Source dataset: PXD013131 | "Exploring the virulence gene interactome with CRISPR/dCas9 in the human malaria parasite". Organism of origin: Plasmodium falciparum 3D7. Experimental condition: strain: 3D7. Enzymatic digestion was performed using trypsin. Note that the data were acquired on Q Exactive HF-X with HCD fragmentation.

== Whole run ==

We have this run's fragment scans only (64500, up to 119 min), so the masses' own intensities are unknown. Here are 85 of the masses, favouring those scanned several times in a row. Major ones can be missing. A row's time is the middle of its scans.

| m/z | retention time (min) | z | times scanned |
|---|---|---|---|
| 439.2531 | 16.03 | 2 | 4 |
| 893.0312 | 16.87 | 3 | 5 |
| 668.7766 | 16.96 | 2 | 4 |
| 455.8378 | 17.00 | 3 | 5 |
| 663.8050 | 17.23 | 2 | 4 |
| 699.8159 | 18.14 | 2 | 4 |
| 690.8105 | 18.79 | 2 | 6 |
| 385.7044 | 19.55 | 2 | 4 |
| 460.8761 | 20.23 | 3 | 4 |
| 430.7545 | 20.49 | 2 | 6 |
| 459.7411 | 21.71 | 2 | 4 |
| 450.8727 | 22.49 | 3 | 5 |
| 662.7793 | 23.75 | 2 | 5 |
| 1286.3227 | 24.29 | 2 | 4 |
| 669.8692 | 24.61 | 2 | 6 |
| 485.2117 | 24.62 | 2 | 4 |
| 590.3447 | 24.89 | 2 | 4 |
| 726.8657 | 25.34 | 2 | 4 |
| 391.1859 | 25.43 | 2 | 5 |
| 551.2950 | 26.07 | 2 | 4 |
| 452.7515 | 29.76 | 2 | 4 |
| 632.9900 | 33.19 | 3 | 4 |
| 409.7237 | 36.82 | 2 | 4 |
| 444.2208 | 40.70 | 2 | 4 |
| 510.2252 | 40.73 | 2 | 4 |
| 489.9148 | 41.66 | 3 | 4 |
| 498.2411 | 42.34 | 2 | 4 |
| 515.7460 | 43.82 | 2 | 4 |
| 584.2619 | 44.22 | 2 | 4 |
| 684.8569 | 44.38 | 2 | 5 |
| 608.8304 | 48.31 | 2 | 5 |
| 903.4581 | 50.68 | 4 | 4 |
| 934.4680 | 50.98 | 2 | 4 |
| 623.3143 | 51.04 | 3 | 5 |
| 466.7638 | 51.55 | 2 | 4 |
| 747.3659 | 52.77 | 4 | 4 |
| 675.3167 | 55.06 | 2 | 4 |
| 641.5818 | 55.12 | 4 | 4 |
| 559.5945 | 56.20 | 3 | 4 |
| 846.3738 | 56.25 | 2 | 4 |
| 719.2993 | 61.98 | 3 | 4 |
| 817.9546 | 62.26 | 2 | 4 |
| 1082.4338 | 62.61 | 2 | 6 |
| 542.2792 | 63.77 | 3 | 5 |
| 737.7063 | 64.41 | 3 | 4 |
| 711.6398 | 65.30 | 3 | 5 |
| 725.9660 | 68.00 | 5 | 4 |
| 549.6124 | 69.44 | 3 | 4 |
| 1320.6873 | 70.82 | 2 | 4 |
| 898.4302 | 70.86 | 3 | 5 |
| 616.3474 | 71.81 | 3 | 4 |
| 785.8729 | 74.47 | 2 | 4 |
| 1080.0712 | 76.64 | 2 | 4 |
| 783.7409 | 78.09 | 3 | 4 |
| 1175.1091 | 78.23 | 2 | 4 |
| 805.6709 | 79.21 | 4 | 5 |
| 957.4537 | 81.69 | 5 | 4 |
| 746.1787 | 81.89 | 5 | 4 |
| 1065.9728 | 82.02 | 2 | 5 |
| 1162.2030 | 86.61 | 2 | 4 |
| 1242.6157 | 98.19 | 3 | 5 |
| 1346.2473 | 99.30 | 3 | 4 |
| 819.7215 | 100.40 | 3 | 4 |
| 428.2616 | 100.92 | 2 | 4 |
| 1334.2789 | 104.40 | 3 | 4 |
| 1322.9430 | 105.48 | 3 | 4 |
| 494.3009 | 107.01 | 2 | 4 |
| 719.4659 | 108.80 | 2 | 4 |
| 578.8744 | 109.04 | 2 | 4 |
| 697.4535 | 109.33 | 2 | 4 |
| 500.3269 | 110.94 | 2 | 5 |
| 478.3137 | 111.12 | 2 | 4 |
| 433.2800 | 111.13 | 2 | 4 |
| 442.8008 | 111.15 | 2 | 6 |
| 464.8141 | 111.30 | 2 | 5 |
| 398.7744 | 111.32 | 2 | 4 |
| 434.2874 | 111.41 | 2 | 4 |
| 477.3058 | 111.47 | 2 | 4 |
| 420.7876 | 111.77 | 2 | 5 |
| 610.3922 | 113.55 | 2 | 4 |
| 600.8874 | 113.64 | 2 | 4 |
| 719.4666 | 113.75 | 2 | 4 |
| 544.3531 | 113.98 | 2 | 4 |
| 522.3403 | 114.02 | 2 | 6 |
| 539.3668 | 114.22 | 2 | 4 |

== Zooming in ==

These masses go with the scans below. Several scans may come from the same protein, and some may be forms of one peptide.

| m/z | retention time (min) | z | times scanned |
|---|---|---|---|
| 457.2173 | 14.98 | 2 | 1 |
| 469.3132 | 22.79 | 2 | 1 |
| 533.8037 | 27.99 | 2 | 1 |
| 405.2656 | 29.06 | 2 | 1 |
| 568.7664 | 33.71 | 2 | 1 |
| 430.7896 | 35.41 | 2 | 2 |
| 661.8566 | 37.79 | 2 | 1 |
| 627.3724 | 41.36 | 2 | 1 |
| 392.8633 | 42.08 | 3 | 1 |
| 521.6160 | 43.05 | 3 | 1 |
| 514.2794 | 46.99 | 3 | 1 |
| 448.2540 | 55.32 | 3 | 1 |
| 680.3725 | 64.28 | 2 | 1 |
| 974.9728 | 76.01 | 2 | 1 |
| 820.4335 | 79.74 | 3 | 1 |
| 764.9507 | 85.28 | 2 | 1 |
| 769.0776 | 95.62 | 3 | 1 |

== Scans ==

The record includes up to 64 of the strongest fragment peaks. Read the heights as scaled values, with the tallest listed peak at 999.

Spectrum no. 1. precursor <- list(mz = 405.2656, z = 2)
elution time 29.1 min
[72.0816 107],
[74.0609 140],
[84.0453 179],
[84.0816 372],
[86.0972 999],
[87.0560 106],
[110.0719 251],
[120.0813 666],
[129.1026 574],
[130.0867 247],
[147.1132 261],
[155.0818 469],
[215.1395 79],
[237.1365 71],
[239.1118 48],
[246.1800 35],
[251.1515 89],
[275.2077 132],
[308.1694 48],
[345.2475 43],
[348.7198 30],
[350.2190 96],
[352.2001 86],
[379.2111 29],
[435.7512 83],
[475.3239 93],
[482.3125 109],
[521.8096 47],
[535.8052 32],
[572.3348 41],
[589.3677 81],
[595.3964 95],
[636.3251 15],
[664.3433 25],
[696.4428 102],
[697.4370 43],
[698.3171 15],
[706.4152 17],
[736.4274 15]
Assignments: {"y1+": 147.11, "y2+": 246.18, "y3+": 345.25, "y4+": 482.31, "y5+": 595.40, "y6+": 696.44, "y6++": 348.72, "b2+": 215.14, "y1-H2O+": 129.10, "y1-NH3+": 130.09, "int(IHV)": 350.22, "int(TIH)": 352.20, "imm. V": 72.08, "imm. T": 74.06, "imm. K-NH3": 84.08, "imm. L/I": 86.10, "imm. H": 110.07}
ID: LTIHVVK (confidence 99%)
Source protein: 60S ribosomal protein L34 (PF3D7_0710600, Q8IBY4)

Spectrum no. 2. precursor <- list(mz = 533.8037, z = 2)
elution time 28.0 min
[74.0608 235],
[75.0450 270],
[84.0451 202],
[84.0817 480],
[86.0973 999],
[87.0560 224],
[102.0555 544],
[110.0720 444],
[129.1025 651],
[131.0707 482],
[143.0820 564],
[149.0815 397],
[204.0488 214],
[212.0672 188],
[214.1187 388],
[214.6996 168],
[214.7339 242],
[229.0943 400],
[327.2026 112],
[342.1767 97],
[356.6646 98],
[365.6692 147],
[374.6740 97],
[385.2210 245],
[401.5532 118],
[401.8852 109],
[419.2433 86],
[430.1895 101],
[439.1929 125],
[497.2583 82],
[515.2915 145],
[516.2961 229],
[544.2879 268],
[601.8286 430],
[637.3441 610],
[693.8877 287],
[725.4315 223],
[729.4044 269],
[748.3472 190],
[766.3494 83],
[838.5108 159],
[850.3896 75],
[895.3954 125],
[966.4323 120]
Assignments: {"y3+": 385.22, "y6+": 725.43, "y7+": 838.51, "b2+": 229.09, "b3+": 342.18, "y1-H2O+": 129.10, "b2-NH3+": 212.07, "b4-NH3+": 439.19, "a1+": 87.06, "imm. T": 74.06, "imm. K-NH3": 84.08, "imm. L/I": 86.10, "imm. H": 110.07}
ID: NNINLIHTK (confidence 50%)
Source protein: H(+)-exporting diphosphatase (PF3D7_1235200, Q8I570), if the peptide is right

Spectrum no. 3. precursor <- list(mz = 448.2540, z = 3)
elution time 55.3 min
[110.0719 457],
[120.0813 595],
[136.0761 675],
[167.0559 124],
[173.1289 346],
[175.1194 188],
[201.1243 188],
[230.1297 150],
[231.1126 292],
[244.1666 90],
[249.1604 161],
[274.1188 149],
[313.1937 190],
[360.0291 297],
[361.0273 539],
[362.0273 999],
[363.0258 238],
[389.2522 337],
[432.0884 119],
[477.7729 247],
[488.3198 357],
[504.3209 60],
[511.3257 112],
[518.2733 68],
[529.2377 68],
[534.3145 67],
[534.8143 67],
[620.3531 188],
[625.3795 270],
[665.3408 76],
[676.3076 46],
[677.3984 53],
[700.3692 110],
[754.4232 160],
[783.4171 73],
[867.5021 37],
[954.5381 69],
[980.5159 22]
Assignments: {"y1+": 175.12, "y3+": 389.25, "y4+": 488.32, "y5+": 625.38, "y5++": 313.19, "y6+": 754.42, "y7+": 867.50, "y8+": 954.54, "y8++": 477.77, "y9++": 534.31, "b6-H2O+": 700.37, "imm. H": 110.07, "imm. F": 120.08, "y9++ isotope": 534.81}
ID: QFLSLEHVTIR (confidence 99%)
Source protein: Small nuclear ribonucleoprotein Sm D1 (PF3D7_1125500, Q8IIA8)

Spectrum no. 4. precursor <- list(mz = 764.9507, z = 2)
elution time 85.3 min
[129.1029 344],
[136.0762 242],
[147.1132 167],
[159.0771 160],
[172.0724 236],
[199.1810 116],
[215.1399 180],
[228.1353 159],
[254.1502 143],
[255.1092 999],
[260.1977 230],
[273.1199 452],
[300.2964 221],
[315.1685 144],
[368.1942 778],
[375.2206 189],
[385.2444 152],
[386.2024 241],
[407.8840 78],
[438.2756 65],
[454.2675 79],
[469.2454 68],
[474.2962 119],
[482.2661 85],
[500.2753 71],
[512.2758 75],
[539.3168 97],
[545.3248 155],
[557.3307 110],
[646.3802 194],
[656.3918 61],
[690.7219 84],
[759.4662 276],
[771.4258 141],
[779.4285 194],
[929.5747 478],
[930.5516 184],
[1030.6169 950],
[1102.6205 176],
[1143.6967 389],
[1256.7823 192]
Assignments: {"y1+": 147.11, "y2+": 260.20, "y3+": 375.22, "y4+": 474.30, "y5+": 545.32, "y6+": 646.38, "y7+": 759.47, "y9+": 929.57, "y10+": 1030.62, "y11+": 1143.70, "y12+": 1256.78, "b2+": 172.07, "b3+": 273.12, "b4+": 386.20, "y1-H2O+": 129.10, "b3-H2O+": 255.11, "b4-H2O+": 368.19, "b5-NH3+": 482.27, "int(GT)": 159.08, "int(TL)": 215.14, "int(GTLI)": 385.24}
ID: NGTLITGIITAVDIK (confidence 99%)
Source protein: Small nuclear ribonucleoprotein Sm D1 (PF3D7_1125500, Q8IIA8)

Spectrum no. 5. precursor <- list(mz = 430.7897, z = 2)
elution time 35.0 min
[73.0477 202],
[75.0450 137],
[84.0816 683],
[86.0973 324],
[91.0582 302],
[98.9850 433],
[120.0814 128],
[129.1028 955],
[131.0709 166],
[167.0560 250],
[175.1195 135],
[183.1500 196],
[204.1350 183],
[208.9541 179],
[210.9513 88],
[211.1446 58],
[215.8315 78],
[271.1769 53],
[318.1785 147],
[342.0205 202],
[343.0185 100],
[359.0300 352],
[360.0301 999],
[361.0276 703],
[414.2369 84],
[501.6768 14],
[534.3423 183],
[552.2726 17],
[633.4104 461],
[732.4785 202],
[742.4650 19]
Assignments: {"y1+": 175.12, "y4+": 534.34, "y5+": 633.41, "y6+": 732.48, "y2-NH3+": 271.18, "b2-NH3+": 211.14, "imm. K-NH3": 84.08, "imm. L/I": 86.10, "imm. F": 120.08}
ID: KVVFVIR (confidence 90%)
Source protein: 60S ribosomal protein L7, putative (PF3D7_0307200, O97250)

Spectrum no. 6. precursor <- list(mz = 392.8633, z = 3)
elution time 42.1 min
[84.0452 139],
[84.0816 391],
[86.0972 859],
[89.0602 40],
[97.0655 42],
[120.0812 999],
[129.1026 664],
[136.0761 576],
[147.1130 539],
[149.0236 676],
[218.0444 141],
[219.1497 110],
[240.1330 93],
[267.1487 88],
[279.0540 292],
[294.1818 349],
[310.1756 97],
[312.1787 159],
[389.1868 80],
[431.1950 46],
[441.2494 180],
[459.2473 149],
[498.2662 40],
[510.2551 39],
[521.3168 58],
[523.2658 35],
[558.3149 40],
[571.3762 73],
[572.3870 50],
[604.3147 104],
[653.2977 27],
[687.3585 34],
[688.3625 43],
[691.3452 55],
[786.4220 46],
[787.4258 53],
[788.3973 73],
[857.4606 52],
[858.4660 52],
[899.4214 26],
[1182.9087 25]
Assignments: {"y1+": 147.11, "y2+": 294.18, "y3+": 441.25, "y4+": 604.31, "y5+": 691.35, "y6+": 788.40, "y8++": 523.27, "b3+": 389.19, "y1-H2O+": 129.10, "y7-H2O+": 899.42, "imm. E-H2O": 84.05, "imm. K-NH3": 84.08, "imm. F": 120.08, "imm. Y": 136.08}
ID: MKEPSYFFK (confidence 99%)
Source protein: methionine--tRNA ligase (PF3D7_1034900, Q8IJ60)

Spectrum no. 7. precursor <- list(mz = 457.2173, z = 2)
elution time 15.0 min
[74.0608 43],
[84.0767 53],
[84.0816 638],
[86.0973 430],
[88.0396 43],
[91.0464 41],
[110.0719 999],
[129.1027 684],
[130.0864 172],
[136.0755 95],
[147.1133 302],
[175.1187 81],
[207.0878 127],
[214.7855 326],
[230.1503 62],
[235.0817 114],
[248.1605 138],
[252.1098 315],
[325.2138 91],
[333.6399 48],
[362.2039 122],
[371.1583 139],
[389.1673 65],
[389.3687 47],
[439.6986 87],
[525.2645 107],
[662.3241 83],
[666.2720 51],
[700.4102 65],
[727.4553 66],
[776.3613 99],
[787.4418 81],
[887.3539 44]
Assignments: {"y1+": 147.11, "y2+": 248.16, "y3+": 362.20, "y4+": 525.26, "y5+": 662.32, "y6+": 776.36, "b2+": 252.11, "b3+": 389.17, "b5+": 666.27, "b5++": 333.64, "y1-H2O+": 129.10, "y1-NH3+": 130.09, "y2-H2O+": 230.15, "b2-NH3+": 235.08, "b3-H2O+": 371.16, "imm. T": 74.06, "imm. K-NH3": 84.08, "imm. H": 110.07, "imm. Y": 136.08}
ID: HNHYNTK (confidence 99%)
Source protein: 60S ribosomal protein L34 (PF3D7_0710600, Q8IBY4)

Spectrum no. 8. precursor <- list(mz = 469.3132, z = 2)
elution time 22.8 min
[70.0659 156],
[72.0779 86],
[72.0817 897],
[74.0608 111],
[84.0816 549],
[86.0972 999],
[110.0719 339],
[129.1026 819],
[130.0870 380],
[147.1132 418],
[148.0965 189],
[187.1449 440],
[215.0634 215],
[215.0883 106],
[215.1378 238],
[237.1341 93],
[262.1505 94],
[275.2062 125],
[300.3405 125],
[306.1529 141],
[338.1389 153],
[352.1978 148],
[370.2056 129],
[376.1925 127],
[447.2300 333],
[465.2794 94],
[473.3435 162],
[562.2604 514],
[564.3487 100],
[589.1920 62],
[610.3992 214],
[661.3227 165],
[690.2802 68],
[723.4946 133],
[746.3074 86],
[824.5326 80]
Relative to scan 1, the neutral mass is about 128.10 Da heavier. Recurring here: scan 1's b2+ and y1+. Shifted by that mass: scan 1's y3+ to 473.34 (y4+ here), y4+ to 610.40 (y5+ here), y5+ to 723.49 (y6+ here), y6+ to 824.53 (y7+ here).
Assignments: {"y1+": 147.11, "y2+": 275.21, "y4+": 473.34, "y5+": 610.40, "y6+": 723.49, "y7+": 824.53, "b2+": 215.14, "b4+": 465.28, "b5+": 564.35, "y1-H2O+": 129.10, "y1-NH3+": 130.09, "a2+": 187.14, "int(HV)": 237.13, "int(TIH)": 352.20, "imm. V": 72.08, "imm. T": 74.06, "imm. K-NH3": 84.08, "imm. L/I": 86.10, "imm. H": 110.07}
ID: LTIHVVKK (confidence 99%)
Source protein: 60S ribosomal protein L34 (PF3D7_0710600, Q8IBY4)

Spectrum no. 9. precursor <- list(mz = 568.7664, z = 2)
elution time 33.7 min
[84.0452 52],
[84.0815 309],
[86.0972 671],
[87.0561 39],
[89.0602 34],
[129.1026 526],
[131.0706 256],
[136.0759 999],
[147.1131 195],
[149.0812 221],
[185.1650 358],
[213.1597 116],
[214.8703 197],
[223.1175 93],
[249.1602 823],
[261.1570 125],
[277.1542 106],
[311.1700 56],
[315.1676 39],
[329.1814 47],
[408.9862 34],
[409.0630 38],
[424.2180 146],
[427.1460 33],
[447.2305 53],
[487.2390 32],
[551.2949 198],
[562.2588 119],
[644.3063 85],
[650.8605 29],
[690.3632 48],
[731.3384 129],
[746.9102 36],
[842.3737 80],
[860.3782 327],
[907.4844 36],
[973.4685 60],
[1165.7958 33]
Assignments: {"y1+": 147.11, "y3+": 261.16, "y4+": 424.22, "y6+": 644.31, "y7+": 731.34, "y8+": 860.38, "y9+": 973.47, "y9++": 487.24, "b2+": 277.15, "y1-H2O+": 129.10, "y8-H2O+": 842.37, "a2+": 249.16, "imm. E-H2O": 84.05, "imm. K-NH3": 84.08, "imm. L/I": 86.10, "imm. Y": 136.08}
ID: YIESGYYGGK (confidence 99%)
Source protein: H(+)-exporting diphosphatase (PF3D7_1235200, Q8I570)

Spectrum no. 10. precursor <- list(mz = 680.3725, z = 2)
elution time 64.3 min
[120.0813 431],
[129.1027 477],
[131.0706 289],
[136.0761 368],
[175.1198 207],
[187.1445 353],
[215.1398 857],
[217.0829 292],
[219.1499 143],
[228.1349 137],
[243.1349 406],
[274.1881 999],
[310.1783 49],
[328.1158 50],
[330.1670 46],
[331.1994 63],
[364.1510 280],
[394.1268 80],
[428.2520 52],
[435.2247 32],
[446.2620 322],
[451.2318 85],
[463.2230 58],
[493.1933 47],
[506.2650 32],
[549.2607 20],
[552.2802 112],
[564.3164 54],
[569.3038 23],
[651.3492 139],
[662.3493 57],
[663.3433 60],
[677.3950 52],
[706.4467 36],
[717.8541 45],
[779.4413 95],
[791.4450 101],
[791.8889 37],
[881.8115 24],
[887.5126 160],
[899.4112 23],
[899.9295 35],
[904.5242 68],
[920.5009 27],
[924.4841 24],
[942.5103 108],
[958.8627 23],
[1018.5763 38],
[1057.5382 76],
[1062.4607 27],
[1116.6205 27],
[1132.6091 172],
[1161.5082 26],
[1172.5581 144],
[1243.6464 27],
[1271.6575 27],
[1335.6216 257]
Assignments: {"y1+": 175.12, "y3+": 451.23, "y4+": 564.32, "y5+": 677.40, "y6+": 791.45, "y7+": 904.52, "y8+": 1018.58, "y9+": 1132.61, "b2+": 228.13, "b5+": 569.30, "y7-NH3+": 887.51, "y10-NH3+": 1243.65, "b5-NH3+": 552.28, "imm. F": 120.08}
ID: VQNNLNLIFER (confidence 99%)
Source protein: Erythrocyte binding antigen-181 (PF3D7_0102500, Q8I2B4)

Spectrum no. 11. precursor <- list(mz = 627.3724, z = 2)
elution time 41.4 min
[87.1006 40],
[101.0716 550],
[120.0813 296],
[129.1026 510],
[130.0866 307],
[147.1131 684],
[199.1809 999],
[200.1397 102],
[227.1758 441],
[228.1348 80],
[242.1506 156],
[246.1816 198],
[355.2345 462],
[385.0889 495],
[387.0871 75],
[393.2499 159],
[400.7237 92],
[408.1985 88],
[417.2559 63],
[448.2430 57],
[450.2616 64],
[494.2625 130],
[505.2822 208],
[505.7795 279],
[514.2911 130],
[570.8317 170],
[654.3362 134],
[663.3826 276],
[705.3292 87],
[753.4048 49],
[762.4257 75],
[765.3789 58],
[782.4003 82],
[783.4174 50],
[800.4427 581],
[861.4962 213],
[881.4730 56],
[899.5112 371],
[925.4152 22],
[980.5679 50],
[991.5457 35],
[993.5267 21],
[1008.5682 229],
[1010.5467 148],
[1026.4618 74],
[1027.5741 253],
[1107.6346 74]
Assignments: {"y1+": 147.11, "y2+": 246.18, "y3+": 393.25, "y6+": 663.38, "y7+": 800.44, "y7++": 400.72, "y8+": 899.51, "y8++": 450.26, "y9+": 1027.57, "y9++": 514.29, "y10++": 570.83, "b2+": 227.18, "b3+": 355.23, "b7+": 762.43, "b8+": 861.50, "b9+": 1008.57, "b10+": 1107.63, "y1-H2O+": 129.10, "y1-NH3+": 130.09, "y7-NH3+": 783.42, "y9-NH3+": 1010.55, "y9-NH3++": 505.78, "b9-NH3+": 991.55, "a2+": 199.18, "a9+": 980.57, "int(QV-CO)": 200.14, "int(QV)": 228.13, "int(LQ)": 242.15, "int(VHNG)": 408.20, "imm. Q": 101.07, "imm. F": 120.08}
ID: LLQVHNGVFVK (confidence 99%)
Source protein: 60S ribosomal protein L7, putative (PF3D7_0307200, O97250)

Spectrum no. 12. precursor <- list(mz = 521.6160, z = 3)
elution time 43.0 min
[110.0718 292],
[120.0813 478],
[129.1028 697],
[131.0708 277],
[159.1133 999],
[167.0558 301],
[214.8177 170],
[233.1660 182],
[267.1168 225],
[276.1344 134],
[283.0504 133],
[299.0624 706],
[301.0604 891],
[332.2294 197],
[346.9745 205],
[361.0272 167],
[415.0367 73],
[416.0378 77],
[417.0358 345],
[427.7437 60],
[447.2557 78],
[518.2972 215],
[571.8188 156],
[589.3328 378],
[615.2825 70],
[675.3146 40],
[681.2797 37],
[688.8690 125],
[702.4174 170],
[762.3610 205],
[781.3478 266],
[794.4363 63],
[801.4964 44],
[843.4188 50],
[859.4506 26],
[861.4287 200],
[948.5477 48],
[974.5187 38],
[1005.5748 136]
Assignments: {"y3+": 332.23, "y4+": 447.26, "y5+": 518.30, "y6+": 589.33, "y7+": 702.42, "y8+": 801.50, "y9+": 948.55, "y10+": 1005.57, "y11++": 571.82, "y13++": 688.87, "b6+": 615.28, "b7+": 762.36, "b8+": 861.43, "b9+": 974.52, "y1-H2O+": 129.10, "b8-H2O+": 843.42, "a2+": 159.11, "imm. H": 110.07, "imm. F": 120.08}
ID: SVFSHGFVLAADGKK (confidence 99%)
Source protein: methionine--tRNA ligase (PF3D7_1034900, Q8IJ60)

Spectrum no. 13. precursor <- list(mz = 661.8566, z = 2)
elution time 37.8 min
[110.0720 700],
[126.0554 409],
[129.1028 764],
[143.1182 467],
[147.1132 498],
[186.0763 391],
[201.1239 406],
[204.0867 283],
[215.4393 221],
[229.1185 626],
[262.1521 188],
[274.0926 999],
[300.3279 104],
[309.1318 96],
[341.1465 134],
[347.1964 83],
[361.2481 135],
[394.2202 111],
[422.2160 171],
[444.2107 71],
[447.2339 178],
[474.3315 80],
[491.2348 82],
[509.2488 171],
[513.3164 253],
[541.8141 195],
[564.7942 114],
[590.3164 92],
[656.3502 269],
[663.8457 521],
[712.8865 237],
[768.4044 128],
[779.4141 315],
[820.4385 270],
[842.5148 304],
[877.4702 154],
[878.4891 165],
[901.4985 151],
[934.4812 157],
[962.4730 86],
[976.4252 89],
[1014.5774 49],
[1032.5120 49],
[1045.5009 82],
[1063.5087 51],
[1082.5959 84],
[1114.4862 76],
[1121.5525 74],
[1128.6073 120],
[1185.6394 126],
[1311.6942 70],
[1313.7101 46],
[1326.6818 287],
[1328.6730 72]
Assignments: {"y1+": 147.11, "y3+": 361.25, "y4+": 474.33, "y8+": 901.50, "y9+": 1014.58, "y10+": 1128.61, "y11+": 1185.64, "b3+": 309.13, "b4+": 422.22, "b5+": 509.25, "b9+": 962.47, "b10+": 1063.51, "y1-H2O+": 129.10, "b5-H2O+": 491.23, "b10-H2O+": 1045.50, "a4+": 394.22, "a9+": 934.48, "int(PQD)": 341.15, "imm. H": 110.07}
ID: HGNISPQDITLK (confidence 99%)
Source protein: Ribosome biogenesis protein MRT4, putative (PF3D7_1367600, Q8ID32)

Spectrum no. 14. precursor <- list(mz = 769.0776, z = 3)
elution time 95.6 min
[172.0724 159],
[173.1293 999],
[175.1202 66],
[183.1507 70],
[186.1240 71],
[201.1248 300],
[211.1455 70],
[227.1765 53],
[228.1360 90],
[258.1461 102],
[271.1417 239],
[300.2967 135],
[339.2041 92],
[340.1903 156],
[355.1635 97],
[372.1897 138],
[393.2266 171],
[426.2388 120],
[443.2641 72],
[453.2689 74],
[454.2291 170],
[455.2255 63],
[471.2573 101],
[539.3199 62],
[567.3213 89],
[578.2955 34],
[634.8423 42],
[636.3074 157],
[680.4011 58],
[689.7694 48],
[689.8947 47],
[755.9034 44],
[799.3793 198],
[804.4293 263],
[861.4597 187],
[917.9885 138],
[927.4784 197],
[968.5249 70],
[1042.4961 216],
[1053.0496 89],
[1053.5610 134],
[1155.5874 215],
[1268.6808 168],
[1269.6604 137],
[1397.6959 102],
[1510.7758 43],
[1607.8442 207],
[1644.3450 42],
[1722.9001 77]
Assignments: {"y1+": 175.12, "y3+": 393.23, "y6+": 636.31, "y7+": 799.38, "y8+": 927.48, "y9+": 1042.50, "y10+": 1155.59, "y10++": 578.30, "y11+": 1268.68, "y11++": 634.84, "y12+": 1397.70, "y13+": 1510.78, "y13++": 755.90, "y14+": 1607.84, "y14++": 804.43, "y15++": 861.46, "y16++": 917.99, "y19++": 1053.05, "b2+": 201.12, "b3+": 258.15, "b4+": 372.19, "b5+": 471.26, "y8-H2O++": 455.23, "b4-NH3+": 355.16, "b5-NH3+": 454.23, "b6-NH3+": 567.32, "a2+": 173.13, "a5+": 443.26, "int(GN)": 172.07, "int(PL-CO)": 183.15, "int(PL)": 211.15, "int(II)": 227.18, "int(IN)": 228.14, "int(GNV)": 271.14, "int(PLE)": 340.19}
ID: SLGNVINPLEIIDKYGADAFR (confidence 99%)
Source protein: methionine--tRNA ligase (PF3D7_1034900, Q8IJ60)

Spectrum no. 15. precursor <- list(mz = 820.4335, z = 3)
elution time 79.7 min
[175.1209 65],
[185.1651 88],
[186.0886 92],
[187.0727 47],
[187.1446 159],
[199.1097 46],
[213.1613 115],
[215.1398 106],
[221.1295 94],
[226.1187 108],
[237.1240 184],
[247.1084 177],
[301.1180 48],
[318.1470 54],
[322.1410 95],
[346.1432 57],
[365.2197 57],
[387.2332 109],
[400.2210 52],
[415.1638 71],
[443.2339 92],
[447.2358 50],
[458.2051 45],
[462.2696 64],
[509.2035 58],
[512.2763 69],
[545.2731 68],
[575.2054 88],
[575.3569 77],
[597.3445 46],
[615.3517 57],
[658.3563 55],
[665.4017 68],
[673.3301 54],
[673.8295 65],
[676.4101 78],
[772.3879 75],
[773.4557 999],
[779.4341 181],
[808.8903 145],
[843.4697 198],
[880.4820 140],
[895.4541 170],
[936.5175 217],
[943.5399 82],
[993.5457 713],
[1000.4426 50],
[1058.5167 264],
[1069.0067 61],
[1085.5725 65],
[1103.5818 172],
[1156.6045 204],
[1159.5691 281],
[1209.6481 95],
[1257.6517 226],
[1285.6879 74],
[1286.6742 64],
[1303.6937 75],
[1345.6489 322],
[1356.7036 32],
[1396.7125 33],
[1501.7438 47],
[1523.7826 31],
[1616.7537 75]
Assignments: {"y1+": 175.12, "y4+": 462.27, "y5+": 575.36, "y6+": 676.41, "y7+": 773.46, "y7++": 387.23, "y8+": 936.52, "y9+": 993.55, "y10+": 1156.60, "y11+": 1257.65, "y12+": 1356.70, "b5+": 615.35, "b7+": 843.47, "b9+": 1103.58, "b11+": 1303.69, "b13+": 1523.78, "y13-H2O+": 1501.74, "b5-H2O+": 597.34, "b9-H2O+": 1085.57, "b11-H2O+": 1285.69, "b11-NH3+": 1286.67, "int(IV-CO)": 185.17, "int(TL-CO)": 187.14, "int(PT)": 199.11, "int(IV)": 213.16, "int(TL)": 215.14, "int(GYP)": 318.15, "int(TYG)": 322.14}
ID: EMLKIVEPYVTYGYPTLSTVR (confidence 99%)
Source protein: 60S ribosomal protein L7, putative (PF3D7_0307200, O97250)

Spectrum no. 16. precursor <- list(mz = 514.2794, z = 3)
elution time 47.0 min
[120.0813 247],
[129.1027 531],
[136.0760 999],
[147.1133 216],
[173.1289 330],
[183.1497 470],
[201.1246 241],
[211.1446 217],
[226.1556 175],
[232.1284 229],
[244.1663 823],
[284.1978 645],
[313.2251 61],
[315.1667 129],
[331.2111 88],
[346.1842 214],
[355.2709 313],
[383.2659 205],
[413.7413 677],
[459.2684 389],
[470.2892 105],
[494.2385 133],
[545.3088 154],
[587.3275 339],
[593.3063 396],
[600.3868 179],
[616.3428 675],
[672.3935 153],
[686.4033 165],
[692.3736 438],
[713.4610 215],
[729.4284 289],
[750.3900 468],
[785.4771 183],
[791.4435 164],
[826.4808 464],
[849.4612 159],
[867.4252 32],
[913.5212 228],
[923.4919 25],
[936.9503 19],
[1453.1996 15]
Assignments: {"y3+": 346.18, "y4+": 459.27, "y5+": 587.33, "y6+": 750.39, "y7+": 849.46, "b5+": 494.24, "b6+": 593.31, "b7+": 692.37, "b8+": 791.44, "imm. Y": 136.08}
ID: IHAGDVVVYQINGR (confidence 99%)
Source protein: Signal peptidase complex catalytic subunit SEC11 (SEC11, Q8IE14)
Likely co-fragmented peptide: LSPLAQELR, 2+, precursor 513.80. Ions: b2+ 201.12, y4+ 545.31, y5+ 616.34, y6+ 729.43, y7+ 826.48

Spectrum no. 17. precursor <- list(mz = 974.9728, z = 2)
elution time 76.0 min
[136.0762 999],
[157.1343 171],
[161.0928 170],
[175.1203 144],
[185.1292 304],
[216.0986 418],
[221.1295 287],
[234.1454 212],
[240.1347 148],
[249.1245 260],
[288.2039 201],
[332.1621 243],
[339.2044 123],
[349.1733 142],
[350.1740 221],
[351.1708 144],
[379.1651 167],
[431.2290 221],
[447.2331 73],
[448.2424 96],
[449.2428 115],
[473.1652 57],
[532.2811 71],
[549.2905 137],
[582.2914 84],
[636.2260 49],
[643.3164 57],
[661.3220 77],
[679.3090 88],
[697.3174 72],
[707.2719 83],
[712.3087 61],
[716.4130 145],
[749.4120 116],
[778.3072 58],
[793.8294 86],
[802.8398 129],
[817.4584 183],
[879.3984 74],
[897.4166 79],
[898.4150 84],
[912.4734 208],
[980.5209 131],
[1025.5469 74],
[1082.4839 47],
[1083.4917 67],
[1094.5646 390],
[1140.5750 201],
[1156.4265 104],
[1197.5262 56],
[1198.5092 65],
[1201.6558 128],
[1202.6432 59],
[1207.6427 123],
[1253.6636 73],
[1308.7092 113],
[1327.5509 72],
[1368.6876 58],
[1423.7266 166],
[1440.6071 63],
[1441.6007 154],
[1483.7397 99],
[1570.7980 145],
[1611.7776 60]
Assignments: {"y1+": 175.12, "y2+": 288.20, "y6+": 716.41, "y7+": 817.46, "y8+": 980.52, "y9+": 1094.56, "y10+": 1207.64, "y11+": 1308.71, "y12+": 1423.73, "y13+": 1570.80, "b2+": 216.10, "b3+": 379.17, "a3+": 351.17, "imm. Y": 136.08}
ID: TNYFDTINYTSLNNIR (confidence 99%)
Source protein: DnaJ protein, putative (PF3D7_1136800, Q8IHZ6)

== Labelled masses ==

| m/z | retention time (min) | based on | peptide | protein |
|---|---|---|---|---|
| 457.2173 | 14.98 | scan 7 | HNHYNTK | 60S ribosomal protein L34 (Q8IBY4) |
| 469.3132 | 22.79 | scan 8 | LTIHVVKK | 60S ribosomal protein L34 (Q8IBY4) |
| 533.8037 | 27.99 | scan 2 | NNINLIHTK (uncertain) | H(+)-exporting diphosphatase (Q8I570), if the peptide is right |
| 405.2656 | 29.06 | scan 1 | LTIHVVK | 60S ribosomal protein L34 (Q8IBY4) |
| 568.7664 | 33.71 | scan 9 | YIESGYYGGK | H(+)-exporting diphosphatase (Q8I570) |
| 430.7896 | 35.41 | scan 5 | KVVFVIR | 60S ribosomal protein L7, putative (O97250) |
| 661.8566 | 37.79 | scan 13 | HGNISPQDITLK | Ribosome biogenesis protein MRT4, putative (Q8ID32) |
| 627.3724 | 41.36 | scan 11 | LLQVHNGVFVK | 60S ribosomal protein L7, putative (O97250) |
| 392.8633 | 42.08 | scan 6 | MKEPSYFFK | methionine--tRNA ligase (Q8IJ60) |
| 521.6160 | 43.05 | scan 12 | SVFSHGFVLAADGKK | methionine--tRNA ligase (Q8IJ60) |
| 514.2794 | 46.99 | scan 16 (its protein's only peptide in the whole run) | IHAGDVVVYQINGR | SEC11 (rests on one peptide) |
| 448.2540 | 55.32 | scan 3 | QFLSLEHVTIR | Small nuclear ribonucleoprotein Sm D1 (Q8IIA8) |
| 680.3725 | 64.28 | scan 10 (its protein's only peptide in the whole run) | VQNNLNLIFER | Erythrocyte binding antigen-181 (Q8I2B4) (rests on one peptide) |
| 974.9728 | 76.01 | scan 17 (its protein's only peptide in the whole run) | TNYFDTINYTSLNNIR | DnaJ protein, putative (Q8IHZ6) (rests on one peptide) |
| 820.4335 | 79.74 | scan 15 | EMLKIVEPYVTYGYPTLSTVR | 60S ribosomal protein L7, putative (O97250) |
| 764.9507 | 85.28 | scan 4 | NGTLITGIITAVDIK | Small nuclear ribonucleoprotein Sm D1 (Q8IIA8) |
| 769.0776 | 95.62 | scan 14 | SLGNVINPLEIIDKYGADAFR | methionine--tRNA ligase (Q8IJ60) |

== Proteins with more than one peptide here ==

- Scans 1, 7 and 8: 3 peptides of 60S ribosomal protein L34 (PF3D7_0710600, Q8IBY4). These scans cover residues 10-16 and 30-37 of its 150 residues.
- Scans 3 and 4: 2 peptides of Small nuclear ribonucleoprotein Sm D1 (PF3D7_1125500, Q8IIA8). These scans cover residues 21-35 and 61-71 of its 126 residues.
- Scans 5, 11 and 15: 3 peptides of 60S ribosomal protein L7, putative (PF3D7_0307200, O97250). These scans cover residues 91-97, 117-127 and 134-154 of its 257 residues.
- Scans 6, 12 and 14: 3 peptides of methionine--tRNA ligase (PF3D7_1034900, Q8IJ60). These scans cover residues 376-384, 501-515 and 519-539 of its 889 residues.